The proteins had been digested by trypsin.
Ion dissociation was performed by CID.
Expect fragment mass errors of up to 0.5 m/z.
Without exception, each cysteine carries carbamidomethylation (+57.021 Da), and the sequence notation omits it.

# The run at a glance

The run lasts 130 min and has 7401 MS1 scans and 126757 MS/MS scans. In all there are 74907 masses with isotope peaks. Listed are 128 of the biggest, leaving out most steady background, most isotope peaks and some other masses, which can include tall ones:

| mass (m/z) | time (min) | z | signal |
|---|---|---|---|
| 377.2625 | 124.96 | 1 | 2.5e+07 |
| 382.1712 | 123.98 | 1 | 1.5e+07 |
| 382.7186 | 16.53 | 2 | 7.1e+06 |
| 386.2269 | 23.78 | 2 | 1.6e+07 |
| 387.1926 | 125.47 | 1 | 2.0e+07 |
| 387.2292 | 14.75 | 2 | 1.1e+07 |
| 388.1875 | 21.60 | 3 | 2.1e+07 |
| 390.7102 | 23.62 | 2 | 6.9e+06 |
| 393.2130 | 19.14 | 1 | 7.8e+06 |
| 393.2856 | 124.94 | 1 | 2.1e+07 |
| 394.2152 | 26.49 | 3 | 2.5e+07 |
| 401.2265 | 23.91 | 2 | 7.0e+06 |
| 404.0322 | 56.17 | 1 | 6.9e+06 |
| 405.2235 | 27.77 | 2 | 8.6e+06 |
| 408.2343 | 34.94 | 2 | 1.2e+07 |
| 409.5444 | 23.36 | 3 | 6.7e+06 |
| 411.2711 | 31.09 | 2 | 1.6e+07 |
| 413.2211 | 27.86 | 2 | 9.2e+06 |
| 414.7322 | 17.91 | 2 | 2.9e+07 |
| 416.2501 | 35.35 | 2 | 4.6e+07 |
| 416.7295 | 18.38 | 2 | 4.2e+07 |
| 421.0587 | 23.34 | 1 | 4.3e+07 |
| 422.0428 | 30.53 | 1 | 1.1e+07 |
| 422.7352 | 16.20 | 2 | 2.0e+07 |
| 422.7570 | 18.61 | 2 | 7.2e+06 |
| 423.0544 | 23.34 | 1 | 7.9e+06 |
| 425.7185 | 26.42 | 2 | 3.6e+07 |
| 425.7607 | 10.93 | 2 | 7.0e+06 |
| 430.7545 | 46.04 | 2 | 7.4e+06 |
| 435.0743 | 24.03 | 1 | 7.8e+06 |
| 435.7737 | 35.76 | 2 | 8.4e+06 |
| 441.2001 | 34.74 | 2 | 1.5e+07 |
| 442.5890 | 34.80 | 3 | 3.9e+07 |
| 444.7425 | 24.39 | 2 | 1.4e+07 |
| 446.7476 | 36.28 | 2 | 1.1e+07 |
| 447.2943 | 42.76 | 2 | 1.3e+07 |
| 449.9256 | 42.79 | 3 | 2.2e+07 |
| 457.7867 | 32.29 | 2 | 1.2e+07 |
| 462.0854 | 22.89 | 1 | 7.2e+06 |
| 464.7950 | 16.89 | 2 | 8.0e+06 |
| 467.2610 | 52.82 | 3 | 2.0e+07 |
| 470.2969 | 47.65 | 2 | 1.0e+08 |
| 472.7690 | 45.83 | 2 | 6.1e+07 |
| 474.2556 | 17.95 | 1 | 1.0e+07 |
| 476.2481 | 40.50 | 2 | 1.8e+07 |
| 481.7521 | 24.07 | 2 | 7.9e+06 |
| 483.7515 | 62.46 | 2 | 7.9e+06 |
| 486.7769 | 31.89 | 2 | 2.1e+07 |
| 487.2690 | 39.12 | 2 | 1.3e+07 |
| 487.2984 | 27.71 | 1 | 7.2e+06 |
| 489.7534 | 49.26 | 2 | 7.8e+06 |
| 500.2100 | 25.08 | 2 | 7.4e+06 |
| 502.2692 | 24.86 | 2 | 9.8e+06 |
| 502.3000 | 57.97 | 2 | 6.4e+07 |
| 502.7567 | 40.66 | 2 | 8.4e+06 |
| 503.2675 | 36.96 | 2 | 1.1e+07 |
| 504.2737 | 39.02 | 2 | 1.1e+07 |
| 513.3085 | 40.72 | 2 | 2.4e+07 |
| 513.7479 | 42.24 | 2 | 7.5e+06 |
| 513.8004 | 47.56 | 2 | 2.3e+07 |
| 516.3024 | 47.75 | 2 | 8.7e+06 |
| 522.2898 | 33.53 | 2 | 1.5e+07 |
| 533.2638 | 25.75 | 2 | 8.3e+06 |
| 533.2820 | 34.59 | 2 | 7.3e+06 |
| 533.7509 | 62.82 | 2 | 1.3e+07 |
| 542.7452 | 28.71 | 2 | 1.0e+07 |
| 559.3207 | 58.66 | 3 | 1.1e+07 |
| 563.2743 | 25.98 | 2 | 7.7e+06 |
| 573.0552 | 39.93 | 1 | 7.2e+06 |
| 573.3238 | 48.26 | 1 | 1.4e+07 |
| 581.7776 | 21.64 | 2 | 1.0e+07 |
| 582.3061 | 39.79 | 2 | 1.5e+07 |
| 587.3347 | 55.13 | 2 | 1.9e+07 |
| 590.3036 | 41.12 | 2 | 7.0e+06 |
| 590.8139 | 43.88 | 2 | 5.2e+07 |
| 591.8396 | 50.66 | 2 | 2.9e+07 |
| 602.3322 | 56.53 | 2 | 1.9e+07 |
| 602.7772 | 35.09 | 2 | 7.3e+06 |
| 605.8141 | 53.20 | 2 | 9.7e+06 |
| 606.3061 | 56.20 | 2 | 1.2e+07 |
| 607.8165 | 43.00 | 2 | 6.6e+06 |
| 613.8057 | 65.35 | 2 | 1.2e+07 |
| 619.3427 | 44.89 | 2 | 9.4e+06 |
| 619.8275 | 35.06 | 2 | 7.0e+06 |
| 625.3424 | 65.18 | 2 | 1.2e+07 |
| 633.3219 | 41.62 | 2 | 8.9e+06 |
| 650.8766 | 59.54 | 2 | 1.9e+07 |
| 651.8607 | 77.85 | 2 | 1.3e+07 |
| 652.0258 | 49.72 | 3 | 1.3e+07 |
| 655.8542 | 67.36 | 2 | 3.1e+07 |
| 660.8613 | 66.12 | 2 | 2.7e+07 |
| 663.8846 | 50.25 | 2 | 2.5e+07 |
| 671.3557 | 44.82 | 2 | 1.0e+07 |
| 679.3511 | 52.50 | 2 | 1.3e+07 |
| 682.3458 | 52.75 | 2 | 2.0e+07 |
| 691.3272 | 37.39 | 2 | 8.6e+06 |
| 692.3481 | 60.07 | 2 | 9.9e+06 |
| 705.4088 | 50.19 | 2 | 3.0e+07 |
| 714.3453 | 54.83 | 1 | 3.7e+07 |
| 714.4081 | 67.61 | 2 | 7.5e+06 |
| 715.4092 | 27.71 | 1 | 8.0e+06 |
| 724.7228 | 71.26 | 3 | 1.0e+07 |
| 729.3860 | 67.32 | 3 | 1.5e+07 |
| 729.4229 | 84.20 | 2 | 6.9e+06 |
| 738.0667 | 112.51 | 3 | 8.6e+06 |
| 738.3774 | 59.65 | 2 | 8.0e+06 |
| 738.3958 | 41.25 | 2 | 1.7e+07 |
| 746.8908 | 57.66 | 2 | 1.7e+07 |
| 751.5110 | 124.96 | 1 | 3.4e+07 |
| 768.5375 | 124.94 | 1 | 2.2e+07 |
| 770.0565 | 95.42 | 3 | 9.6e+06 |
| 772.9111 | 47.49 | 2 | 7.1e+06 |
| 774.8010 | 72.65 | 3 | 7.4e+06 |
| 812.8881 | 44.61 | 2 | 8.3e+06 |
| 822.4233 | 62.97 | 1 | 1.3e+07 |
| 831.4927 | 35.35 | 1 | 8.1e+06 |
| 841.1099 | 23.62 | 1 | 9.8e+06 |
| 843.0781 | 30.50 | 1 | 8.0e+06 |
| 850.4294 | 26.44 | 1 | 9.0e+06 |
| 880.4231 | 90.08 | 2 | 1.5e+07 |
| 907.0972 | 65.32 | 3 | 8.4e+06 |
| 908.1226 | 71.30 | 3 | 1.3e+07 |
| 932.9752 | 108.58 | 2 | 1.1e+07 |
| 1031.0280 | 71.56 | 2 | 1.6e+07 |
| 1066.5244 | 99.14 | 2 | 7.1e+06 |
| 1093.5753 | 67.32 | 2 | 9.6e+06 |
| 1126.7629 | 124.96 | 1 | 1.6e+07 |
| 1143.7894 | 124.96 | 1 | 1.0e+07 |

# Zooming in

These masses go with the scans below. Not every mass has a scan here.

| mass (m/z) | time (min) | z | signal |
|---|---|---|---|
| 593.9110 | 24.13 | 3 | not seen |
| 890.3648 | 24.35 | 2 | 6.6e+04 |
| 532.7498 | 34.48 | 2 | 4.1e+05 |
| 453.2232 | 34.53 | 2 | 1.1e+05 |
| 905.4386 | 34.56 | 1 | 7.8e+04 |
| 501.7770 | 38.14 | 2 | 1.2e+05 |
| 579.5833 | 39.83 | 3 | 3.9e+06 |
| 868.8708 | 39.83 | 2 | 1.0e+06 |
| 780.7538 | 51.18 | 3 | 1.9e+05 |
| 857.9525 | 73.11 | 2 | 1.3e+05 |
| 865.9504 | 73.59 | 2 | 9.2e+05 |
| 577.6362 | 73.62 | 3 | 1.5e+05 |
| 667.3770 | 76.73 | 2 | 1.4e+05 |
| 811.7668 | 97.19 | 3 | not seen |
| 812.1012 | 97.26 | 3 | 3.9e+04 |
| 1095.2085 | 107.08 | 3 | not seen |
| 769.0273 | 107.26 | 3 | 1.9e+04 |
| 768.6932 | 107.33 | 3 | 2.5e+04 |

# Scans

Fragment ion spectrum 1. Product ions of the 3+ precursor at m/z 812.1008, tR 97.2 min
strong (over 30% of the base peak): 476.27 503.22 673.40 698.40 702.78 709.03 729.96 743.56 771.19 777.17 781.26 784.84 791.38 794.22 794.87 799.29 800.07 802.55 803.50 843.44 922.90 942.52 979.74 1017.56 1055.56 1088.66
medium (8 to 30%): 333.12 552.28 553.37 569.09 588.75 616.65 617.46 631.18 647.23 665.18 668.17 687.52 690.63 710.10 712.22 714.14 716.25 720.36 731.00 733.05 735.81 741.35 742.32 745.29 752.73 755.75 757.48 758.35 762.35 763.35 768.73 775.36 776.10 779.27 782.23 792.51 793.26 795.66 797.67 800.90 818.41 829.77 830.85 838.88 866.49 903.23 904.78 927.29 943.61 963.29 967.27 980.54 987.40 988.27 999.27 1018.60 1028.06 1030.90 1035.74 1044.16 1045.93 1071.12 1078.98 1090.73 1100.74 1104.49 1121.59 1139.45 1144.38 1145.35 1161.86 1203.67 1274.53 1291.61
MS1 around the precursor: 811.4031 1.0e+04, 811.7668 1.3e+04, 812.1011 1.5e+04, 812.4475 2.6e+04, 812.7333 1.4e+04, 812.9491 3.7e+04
Suggested sequence: YGSAAVQNALEQLASIDLIELSK at M+1 [high]
Ion assignments: 476.27 y4, 673.40 b13 2+, 709.03 b14 2+, 729.96 y13 2+, 743.56 b15-H2O 2+, 791.38 b8, 792.51 b8 13C, 800.07 b16-H2O 2+, 866.49 b17 2+, 922.90 b18 2+, 979.74 b19 2+, 1017.56 y9, 1018.60 y9 13C, 1028.06 y19 2+, 1044.16 b20 2+, 1088.66 y10, 1100.74 b21 2+, 1104.49 b11, 1144.38 b22 2+

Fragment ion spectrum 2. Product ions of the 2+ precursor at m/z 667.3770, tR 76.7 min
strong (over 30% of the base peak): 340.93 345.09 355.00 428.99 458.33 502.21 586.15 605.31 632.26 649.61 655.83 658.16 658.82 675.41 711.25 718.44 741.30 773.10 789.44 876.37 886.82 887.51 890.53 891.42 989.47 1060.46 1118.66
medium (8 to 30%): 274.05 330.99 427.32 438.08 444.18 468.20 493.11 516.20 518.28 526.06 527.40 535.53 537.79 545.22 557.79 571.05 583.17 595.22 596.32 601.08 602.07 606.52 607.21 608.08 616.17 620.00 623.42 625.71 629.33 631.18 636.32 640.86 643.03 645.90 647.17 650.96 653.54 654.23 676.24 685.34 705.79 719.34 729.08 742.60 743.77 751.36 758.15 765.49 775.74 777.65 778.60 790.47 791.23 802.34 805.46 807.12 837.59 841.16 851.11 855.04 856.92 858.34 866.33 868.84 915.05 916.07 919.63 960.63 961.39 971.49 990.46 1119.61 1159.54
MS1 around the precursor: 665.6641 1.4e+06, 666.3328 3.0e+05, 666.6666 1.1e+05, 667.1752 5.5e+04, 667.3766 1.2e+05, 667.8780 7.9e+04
Suggested sequence: SQDLTALFLAVR [moderate] or SQEVTAIFLAVR [very low]
Ion assignments (best match): 274.05 y2, 330.99 b3, 345.09 y3, 444.18 b4, 458.33 y4, 502.21 y9 2+, 545.22 b5, 605.31 y5, 616.17 b6, 658.16 parent-H2O 2+, 718.44 y6, 719.34 y6 13C, 789.44 y7, 790.47 y7 13C, 858.34 b8-H2O, 876.37 b8, 890.53 y8, 891.42 y8 13C, 971.49 b9-H2O, 989.47 b9, 990.46 b9 13C, 1060.46 b10, 1118.66 y10, 1119.61 y10 13C, 1159.54 b11

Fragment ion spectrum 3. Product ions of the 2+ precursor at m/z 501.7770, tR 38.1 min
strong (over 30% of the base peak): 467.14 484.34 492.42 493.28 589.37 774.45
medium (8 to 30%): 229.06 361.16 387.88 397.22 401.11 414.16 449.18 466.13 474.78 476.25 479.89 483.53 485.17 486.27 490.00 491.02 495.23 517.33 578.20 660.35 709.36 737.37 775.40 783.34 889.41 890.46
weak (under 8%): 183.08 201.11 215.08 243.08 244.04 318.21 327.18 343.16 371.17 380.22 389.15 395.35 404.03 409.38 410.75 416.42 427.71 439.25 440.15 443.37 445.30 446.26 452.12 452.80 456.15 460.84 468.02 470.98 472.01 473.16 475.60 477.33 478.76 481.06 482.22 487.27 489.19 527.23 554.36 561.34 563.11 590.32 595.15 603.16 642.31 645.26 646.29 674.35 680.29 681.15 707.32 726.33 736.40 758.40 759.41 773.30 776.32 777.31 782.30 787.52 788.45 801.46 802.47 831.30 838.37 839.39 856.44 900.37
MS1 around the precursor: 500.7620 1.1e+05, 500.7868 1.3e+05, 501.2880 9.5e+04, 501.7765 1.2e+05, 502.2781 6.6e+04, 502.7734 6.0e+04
Suggested sequence: IDNALDTIK [very high]
Ion assignments: 201.11 a2, 229.06 b2, 361.16 y3, 387.88 y7 2+, 397.22 b4-NH3, 414.16 b4, 476.25 y4, 477.33 y4 13C, 492.42 parent-H2O 2+, 527.23 b5, 589.37 y5, 590.32 y5 13C, 660.35 y6, 726.33 b7-NH3, 774.45 y7, 775.40 y7 13C, 838.37 b8-H2O, 856.44 b8, 889.41 y8, 890.46 y8 13C

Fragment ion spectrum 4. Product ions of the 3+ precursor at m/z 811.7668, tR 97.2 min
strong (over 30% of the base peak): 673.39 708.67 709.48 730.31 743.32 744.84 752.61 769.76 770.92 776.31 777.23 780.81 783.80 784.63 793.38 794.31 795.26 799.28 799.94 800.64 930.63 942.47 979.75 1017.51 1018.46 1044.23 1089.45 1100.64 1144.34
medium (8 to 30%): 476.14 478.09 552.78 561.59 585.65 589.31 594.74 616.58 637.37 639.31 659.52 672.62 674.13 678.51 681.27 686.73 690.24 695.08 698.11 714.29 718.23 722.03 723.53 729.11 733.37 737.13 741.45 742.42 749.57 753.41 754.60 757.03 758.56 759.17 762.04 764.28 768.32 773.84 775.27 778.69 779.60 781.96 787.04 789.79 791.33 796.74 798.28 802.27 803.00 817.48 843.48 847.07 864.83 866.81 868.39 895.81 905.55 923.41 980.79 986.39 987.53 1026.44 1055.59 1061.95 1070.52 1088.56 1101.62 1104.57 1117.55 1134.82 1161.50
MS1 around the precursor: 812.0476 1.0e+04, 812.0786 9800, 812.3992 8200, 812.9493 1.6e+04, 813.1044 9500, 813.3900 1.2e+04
Suggested sequence: YGSAAVQNALEQLASIDLIELSK [high]
Ion assignments: 476.14 y4, 552.78 b11 2+, 589.31 y5, 673.39 b13 2+, 708.67 b14 2+, 730.31 y13 2+, 752.61 b15 2+, 791.33 b8, 817.48 y7, 930.63 y8, 979.75 b19 2+, 1017.51 y9, 1018.46 y9 13C, 1044.23 b20 2+, 1088.56 y10, 1100.64 b21 2+, 1104.57 b11, 1144.34 b22 2+

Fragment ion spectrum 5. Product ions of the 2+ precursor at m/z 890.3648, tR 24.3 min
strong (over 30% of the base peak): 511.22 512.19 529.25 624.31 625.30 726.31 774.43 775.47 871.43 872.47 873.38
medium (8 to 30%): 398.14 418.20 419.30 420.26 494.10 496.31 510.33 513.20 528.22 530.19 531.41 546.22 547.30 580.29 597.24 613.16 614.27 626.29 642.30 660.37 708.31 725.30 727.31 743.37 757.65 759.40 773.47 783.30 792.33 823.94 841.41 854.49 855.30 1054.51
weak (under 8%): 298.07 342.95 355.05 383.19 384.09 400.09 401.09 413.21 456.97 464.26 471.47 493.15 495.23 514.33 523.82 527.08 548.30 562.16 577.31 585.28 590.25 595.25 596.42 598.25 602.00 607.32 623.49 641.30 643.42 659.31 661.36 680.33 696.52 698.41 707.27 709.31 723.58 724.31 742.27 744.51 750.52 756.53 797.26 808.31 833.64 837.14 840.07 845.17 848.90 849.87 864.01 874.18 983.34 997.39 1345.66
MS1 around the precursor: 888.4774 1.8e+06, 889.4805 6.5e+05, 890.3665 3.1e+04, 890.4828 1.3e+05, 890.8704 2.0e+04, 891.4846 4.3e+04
Suggested sequence: MAADHAADAEAPAHSAED [high]
Ion assignments: 597.24 b6, 708.31 y7-H2O, 726.31 y7, 727.31 y7 13C, 759.40 b16 2+, 783.30 b8, 797.26 y8, 823.94 b17 2+, 854.49 b9, 855.30 b9 13C, 983.34 b10, 997.39 y10, 1054.51 b11

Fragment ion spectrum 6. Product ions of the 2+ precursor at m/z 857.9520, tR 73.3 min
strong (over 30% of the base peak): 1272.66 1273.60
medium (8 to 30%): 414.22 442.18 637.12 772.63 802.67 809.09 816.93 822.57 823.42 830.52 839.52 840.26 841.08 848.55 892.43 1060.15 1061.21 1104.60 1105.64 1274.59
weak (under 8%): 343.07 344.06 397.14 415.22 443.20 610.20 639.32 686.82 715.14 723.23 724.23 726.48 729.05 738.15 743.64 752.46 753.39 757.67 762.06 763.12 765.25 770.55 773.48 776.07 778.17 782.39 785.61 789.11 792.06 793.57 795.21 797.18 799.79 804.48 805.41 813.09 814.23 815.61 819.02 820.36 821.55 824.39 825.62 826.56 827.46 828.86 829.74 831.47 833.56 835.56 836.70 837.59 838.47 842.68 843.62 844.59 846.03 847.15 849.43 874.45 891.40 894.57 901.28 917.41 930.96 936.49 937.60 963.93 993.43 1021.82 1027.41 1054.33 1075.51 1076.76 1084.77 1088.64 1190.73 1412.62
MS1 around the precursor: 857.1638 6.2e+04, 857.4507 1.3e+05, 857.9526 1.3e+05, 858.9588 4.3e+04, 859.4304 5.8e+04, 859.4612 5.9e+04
Suggested sequence: IDNVPAPAIAIDYWR at M+1 [very high]
Ion assignments: 414.22 a4, 442.18 b4, 443.20 b4 13C, 610.20 b6, 637.12 y11 2+, 639.32 y4, 752.46 y5, 848.55 parent-H2O 2+, 874.45 b9-NH3, 891.40 b9, 936.49 y7, 1075.51 b11, 1104.60 y9, 1190.73 b12, 1272.66 y11

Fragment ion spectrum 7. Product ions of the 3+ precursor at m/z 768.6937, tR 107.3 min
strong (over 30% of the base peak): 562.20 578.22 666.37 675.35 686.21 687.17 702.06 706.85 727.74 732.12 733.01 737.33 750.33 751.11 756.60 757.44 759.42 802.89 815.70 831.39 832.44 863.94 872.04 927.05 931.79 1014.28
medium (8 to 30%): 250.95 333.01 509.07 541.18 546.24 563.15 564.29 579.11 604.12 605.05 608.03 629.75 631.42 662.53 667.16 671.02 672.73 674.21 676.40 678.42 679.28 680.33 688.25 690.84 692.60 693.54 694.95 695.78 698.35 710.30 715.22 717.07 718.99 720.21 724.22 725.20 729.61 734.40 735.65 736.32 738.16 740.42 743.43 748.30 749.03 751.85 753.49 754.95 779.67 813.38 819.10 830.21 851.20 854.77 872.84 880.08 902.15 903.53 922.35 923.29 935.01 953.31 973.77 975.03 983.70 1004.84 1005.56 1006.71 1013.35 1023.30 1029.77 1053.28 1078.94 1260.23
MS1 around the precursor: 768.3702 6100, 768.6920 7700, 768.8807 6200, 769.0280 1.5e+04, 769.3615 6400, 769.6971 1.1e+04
Suggested sequence: DYADLTAYFAEAAAGVLNDADK [very high]
Ion assignments: 562.20 y5, 563.15 y5 13C, 578.22 b5, 579.11 b5 13C, 666.37 b12 2+, 675.35 y6, 676.40 y6 13C, 679.28 b6, 680.33 b6 13C, 702.06 b13 2+, 737.33 b14 2+, 750.33 b7, 813.38 y16 2+ or y8-H2O, 815.70 b16 2+, 831.39 y8, 832.44 y8 13C, 863.94 y17 2+, 872.04 b17 2+

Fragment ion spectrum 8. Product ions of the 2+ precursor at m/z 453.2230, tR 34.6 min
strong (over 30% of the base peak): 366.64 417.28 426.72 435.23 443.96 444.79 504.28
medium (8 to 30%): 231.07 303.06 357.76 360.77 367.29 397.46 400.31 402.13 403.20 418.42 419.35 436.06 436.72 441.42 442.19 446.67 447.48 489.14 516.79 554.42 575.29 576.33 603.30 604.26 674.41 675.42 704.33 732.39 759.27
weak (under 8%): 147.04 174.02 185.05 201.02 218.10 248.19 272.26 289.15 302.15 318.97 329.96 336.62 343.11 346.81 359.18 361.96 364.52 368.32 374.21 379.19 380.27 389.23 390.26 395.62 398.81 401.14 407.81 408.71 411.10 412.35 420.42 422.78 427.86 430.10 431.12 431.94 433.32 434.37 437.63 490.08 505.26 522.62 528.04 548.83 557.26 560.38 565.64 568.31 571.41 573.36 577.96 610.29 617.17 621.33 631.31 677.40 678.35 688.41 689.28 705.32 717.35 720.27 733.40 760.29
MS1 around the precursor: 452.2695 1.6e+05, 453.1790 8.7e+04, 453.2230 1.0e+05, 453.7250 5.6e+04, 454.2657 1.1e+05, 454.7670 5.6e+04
Suggested sequence: (ac)-MEVSGAAAK [very high]
Ion assignments: 147.04 y1, 174.02 b1, 218.10 y2, 289.15 y3, 303.06 b2, 366.64 y8 2+, 374.21 a3, 402.13 b3, 417.28 y5, 443.96 parent-H2O 2+, 489.14 b4, 490.08 b4 13C, 504.28 y6, 505.26 y6 13C, 603.30 y7, 604.26 y7 13C, 617.17 b6, 732.39 y8, 733.40 y8 13C, 759.27 b8, 760.29 b8 13C

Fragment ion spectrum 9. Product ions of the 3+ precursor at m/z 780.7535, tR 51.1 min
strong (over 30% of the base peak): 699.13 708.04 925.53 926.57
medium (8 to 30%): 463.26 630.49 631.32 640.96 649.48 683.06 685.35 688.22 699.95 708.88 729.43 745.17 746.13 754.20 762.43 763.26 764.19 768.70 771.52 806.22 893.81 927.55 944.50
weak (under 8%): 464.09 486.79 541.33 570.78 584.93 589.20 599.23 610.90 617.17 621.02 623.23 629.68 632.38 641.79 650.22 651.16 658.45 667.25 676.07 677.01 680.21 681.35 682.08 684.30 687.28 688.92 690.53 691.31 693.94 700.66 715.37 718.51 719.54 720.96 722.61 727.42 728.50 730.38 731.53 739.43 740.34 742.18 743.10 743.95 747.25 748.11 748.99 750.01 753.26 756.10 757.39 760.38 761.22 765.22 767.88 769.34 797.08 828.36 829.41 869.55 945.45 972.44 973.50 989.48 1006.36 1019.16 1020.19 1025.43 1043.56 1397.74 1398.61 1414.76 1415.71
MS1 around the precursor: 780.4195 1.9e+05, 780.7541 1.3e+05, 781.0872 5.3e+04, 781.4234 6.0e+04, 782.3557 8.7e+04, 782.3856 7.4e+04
Suggested sequence: QPLIHSQNAPATGVPVPTLDQR at M+1 [very high]
Ion assignments: 463.26 y8 2+, 589.20 b5, 649.48 b13-H2O 2+, 699.13 b14-H2O 2+, 708.04 b14 2+, 729.43 y6, 730.38 y6 13C, 768.70 y15 2+, 806.22 b16 2+, 828.36 y7, 925.53 y8, 926.57 y8 13C, 944.50 y18 2+, 989.48 b9, 1414.76 b14, 1415.71 b14 13C

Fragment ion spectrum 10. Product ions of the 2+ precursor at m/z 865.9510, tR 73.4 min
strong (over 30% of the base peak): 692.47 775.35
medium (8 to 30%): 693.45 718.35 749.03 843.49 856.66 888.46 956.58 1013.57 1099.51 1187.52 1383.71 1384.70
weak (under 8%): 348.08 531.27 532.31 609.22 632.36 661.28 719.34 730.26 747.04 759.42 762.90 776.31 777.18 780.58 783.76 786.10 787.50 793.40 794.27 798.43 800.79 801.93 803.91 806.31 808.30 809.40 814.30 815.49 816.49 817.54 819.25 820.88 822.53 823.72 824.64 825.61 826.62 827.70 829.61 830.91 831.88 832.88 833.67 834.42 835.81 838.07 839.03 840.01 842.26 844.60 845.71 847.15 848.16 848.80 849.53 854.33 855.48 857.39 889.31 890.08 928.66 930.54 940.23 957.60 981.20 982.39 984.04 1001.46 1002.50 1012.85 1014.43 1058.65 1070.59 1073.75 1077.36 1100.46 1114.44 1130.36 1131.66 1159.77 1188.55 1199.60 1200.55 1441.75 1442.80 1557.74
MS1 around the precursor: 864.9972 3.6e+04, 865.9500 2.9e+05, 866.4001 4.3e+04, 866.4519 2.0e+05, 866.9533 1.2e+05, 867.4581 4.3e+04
Suggested sequence: AYLPVGELLGGEEIDR [very high]
Ion assignments: 532.31 y4, 661.28 y5, 692.47 y13 2+, 718.35 y6, 719.34 y6 13C, 749.03 y14 2+, 775.35 y7, 776.31 y7 13C, 815.49 a8, 843.49 b8, 856.66 parent-H2O 2+, 888.46 y8, 889.31 y8 13C, 956.58 b9, 957.60 b9 13C, 1001.46 y9, 1002.50 y9 13C, 1013.57 b10, 1014.43 b10 13C, 1070.59 b11, 1187.52 y11, 1188.55 y11 13C, 1199.60 b12, 1383.71 y13, 1384.70 y13 13C, 1441.75 b14

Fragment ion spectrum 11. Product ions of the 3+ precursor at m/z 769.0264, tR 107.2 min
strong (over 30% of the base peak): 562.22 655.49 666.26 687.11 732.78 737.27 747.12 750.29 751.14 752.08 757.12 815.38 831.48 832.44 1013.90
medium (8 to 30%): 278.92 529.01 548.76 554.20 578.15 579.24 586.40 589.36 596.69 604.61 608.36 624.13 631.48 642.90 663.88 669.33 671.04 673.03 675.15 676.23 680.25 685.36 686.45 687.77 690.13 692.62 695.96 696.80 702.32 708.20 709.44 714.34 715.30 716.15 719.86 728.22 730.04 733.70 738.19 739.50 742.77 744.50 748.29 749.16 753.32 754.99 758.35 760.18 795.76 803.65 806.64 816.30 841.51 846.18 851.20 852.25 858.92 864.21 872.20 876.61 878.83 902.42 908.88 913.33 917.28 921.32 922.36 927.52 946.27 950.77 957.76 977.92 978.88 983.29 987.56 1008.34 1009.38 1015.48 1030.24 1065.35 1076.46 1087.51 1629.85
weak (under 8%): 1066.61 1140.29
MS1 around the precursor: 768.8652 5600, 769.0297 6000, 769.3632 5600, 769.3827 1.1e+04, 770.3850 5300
Suggested sequence: DYADLTAYFAEAAAGVLNDADK at M+1 [high]
Ion assignments: 278.92 b2, 562.22 y5, 578.15 b5, 579.24 b5 13C, 666.26 b12 2+, 675.15 y6, 696.80 y14 2+, 737.27 b14 2+, 750.29 b7, 757.12 b15-H2O 2+, 815.38 b16 2+, 831.48 y8, 864.21 y17 2+, 872.20 b17 2+, 902.42 y9, 913.33 b8, 1013.90 y20 2+, 1629.85 b16

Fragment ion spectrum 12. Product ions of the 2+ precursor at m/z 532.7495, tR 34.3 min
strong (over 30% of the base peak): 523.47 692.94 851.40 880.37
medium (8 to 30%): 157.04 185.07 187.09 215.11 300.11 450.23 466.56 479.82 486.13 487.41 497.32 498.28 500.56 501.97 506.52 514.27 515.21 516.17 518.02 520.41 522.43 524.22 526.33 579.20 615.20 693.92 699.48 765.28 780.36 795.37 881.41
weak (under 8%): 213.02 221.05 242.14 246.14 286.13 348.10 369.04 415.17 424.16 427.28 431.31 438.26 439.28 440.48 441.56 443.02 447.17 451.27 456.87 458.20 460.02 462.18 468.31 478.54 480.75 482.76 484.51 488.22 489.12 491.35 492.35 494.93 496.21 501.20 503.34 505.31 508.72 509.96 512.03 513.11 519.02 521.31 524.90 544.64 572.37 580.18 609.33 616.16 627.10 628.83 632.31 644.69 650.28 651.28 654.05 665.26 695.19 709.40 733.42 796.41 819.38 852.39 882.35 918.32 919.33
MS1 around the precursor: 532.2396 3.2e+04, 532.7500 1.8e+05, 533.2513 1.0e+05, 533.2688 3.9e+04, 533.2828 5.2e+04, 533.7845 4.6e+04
Suggested sequence: AIDDAEGM(ox)VK [very high]
Ion assignments: 157.04 a2, 185.07 b2, 246.14 y2, 300.11 b3, 415.17 b4, 450.23 y4, 451.27 y4 13C, 486.13 b5, 497.32 y9 2+, 523.47 parent-H2O 2+, 579.20 y5, 580.18 y5 13C, 615.20 b6, 616.16 b6 13C, 632.31 y6-H2O, 650.28 y6, 765.28 y7, 880.37 y8, 881.41 y8 13C, 918.32 b9, 919.33 b9 13C

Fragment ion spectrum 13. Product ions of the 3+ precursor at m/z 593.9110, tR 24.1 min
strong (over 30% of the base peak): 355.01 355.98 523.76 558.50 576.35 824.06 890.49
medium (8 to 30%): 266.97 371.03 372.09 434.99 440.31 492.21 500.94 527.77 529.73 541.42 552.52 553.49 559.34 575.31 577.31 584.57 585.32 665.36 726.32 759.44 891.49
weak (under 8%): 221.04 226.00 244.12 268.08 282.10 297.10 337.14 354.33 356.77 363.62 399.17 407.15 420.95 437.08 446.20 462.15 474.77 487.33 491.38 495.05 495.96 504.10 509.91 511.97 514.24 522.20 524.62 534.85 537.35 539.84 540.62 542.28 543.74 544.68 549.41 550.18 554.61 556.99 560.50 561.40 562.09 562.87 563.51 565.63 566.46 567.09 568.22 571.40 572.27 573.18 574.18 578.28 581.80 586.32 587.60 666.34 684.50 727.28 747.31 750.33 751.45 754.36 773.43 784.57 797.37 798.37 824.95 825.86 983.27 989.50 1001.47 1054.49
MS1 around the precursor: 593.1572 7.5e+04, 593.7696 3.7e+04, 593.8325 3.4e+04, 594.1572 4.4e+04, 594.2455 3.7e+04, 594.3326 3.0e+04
The same neutral mass as scan 5, at another charge and at about the same time. Shared peaks include that scan's b11, b16 2+, b17 2+, y7 and y8.
Suggested sequence: MAADHAADAEAPAHSAED [very high]
Ion assignments: 371.03 b4-H2O, 492.21 b10 2+, 527.77 b11 2+, 558.50 y5, 559.34 y5 13C, 576.35 b12 2+, 726.32 y7, 727.28 y7 13C, 759.44 b16 2+, 797.37 y8, 824.06 b17 2+, 1054.49 b11

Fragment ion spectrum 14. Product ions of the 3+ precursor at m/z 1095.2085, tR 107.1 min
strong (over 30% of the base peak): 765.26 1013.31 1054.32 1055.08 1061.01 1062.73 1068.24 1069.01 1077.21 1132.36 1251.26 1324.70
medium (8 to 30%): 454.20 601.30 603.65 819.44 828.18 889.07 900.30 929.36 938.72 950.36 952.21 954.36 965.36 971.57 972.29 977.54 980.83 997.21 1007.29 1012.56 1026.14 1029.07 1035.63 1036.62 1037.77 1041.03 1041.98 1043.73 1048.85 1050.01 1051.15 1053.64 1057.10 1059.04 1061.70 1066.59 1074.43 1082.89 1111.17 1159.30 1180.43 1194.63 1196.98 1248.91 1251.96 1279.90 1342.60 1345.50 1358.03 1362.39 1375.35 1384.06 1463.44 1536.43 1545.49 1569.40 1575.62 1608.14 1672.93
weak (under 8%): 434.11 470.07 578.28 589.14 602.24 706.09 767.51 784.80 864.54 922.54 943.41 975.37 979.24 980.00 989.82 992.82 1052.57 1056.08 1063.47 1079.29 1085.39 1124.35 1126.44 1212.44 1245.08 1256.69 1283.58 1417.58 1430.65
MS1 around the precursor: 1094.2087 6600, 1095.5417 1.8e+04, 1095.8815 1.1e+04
Suggested sequence: VLSSDVPSADSATADESLEMTVLTVFGDSVLK [high]
Ion assignments: 589.14 y11 2+, 601.30 b6, 602.24 b6 13C, 765.26 y7, 943.41 a10, 965.36 y9, 1054.32 b21 2+, 1212.44 b13-H2O, 1251.26 b25-H2O 2+, 1283.58 b14-H2O, 1324.70 b26-H2O 2+, 1362.39 b27 2+, 1463.44 b29 2+, 1536.43 y30 2+, 1545.49 b16, 1569.40 b31 2+

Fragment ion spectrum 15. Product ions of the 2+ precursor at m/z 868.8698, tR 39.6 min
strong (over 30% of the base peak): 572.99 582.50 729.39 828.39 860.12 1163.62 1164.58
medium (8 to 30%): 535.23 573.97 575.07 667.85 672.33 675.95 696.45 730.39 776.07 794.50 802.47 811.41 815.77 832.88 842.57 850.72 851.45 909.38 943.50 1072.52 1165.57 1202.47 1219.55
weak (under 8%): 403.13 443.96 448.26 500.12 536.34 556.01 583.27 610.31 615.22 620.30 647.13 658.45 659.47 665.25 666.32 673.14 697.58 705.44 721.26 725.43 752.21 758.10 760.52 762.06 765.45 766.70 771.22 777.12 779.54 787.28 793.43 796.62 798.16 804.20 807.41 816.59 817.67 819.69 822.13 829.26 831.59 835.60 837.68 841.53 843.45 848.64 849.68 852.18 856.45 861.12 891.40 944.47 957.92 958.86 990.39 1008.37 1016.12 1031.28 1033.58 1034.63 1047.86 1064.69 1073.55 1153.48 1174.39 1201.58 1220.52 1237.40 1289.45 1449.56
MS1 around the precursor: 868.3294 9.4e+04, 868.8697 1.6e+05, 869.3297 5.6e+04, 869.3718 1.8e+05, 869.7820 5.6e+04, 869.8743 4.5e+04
Suggested sequence: DATDDFEDVGHSTTAR [very high]
Ion assignments: 403.13 b4, 448.26 y4, 500.12 b5-H2O, 535.23 y5, 536.34 y5 13C, 665.25 b6, 667.85 y12 2+, 672.33 y6, 673.14 y6 13C, 729.39 y7, 730.39 y7 13C, 776.07 y14 2+, 802.47 y15-H2O 2+, 811.41 y8-NH3 or y15 2+, 828.39 y8, 829.26 y8 13C, 860.12 parent-H2O 2+, 891.40 b8-H2O, 909.38 b8, 943.50 y9, 944.47 y9 13C, 990.39 b9-H2O, 1008.37 b9, 1072.52 y10, 1073.55 y10 13C, 1201.58 y11-H2O, 1202.47 b11, 1219.55 y11, 1220.52 y11 13C, 1289.45 b12, 1449.56 y13

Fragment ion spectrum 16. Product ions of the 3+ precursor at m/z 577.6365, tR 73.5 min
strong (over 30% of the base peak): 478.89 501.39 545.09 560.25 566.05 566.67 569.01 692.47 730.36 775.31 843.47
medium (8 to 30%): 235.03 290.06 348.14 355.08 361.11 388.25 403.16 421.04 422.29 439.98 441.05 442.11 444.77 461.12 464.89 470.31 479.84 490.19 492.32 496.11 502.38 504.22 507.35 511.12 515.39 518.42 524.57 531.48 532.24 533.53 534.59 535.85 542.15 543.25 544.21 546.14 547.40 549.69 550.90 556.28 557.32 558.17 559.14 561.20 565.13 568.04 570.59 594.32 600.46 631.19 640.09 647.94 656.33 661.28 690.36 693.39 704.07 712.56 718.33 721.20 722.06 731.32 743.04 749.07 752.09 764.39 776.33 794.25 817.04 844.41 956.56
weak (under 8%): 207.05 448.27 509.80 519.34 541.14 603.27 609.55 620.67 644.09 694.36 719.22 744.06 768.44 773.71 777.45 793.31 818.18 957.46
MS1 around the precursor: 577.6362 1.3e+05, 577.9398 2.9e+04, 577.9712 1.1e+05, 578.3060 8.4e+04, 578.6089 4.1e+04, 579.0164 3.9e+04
Same neutral mass as scan 10, in a different charge state and at about the same time. Shared peaks include that scan's b8, b9, y4, y5, y6, y7, y13 2+ and y14 2+.
Suggested sequence: AYLPVGELLGGEEIDR [very high]
Ion assignments: 207.05 a2, 235.03 b2, 290.06 y2, 348.14 b3, 403.16 y3, 422.29 b8 2+, 444.77 y8 2+, 478.89 b9 2+, 501.39 y9 2+, 507.35 b10 2+, 532.24 y4, 535.85 b11 2+, 566.05 y10 2+, 594.32 y11 2+, 600.46 b12 2+, 644.09 y12 2+, 661.28 y5, 692.47 y13 2+, 718.33 y6, 719.22 y6 13C, 730.36 b7, 731.32 b7 13C, 749.07 y14 2+, 775.31 y7, 776.33 y7 13C, 843.47 b8, 844.41 b8 13C, 956.56 b9, 957.46 b9 13C

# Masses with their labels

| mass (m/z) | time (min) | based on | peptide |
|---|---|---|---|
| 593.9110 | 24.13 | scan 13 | MAADHAADAEAPAHSAED |
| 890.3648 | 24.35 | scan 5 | MAADHAADAEAPAHSAED |
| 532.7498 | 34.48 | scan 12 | AIDDAEGM(ox)VK |
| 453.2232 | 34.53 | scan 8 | (ac)-MEVSGAAAK |
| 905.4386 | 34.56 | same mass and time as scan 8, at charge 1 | (ac)-MEVSGAAAK |
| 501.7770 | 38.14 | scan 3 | IDNALDTIK |
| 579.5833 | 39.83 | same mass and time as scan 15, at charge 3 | DATDDFEDVGHSTTAR |
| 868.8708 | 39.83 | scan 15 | DATDDFEDVGHSTTAR |
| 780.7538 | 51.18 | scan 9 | QPLIHSQNAPATGVPVPTLDQR at M+1 |
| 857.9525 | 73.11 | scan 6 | IDNVPAPAIAIDYWR at M+1 |
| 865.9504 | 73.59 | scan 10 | AYLPVGELLGGEEIDR |
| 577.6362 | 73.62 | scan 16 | AYLPVGELLGGEEIDR |
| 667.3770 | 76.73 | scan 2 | SQDLTALFLAVR (uncertain) |
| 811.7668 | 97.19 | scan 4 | YGSAAVQNALEQLASIDLIELSK |
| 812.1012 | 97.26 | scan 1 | YGSAAVQNALEQLASIDLIELSK at M+1 |
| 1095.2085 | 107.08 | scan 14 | VLSSDVPSADSATADESLEMTVLTVFGDSVLK |
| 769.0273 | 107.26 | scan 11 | DYADLTAYFAEAAAGVLNDADK at M+1 |
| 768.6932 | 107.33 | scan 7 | DYADLTAYFAEAAAGVLNDADK |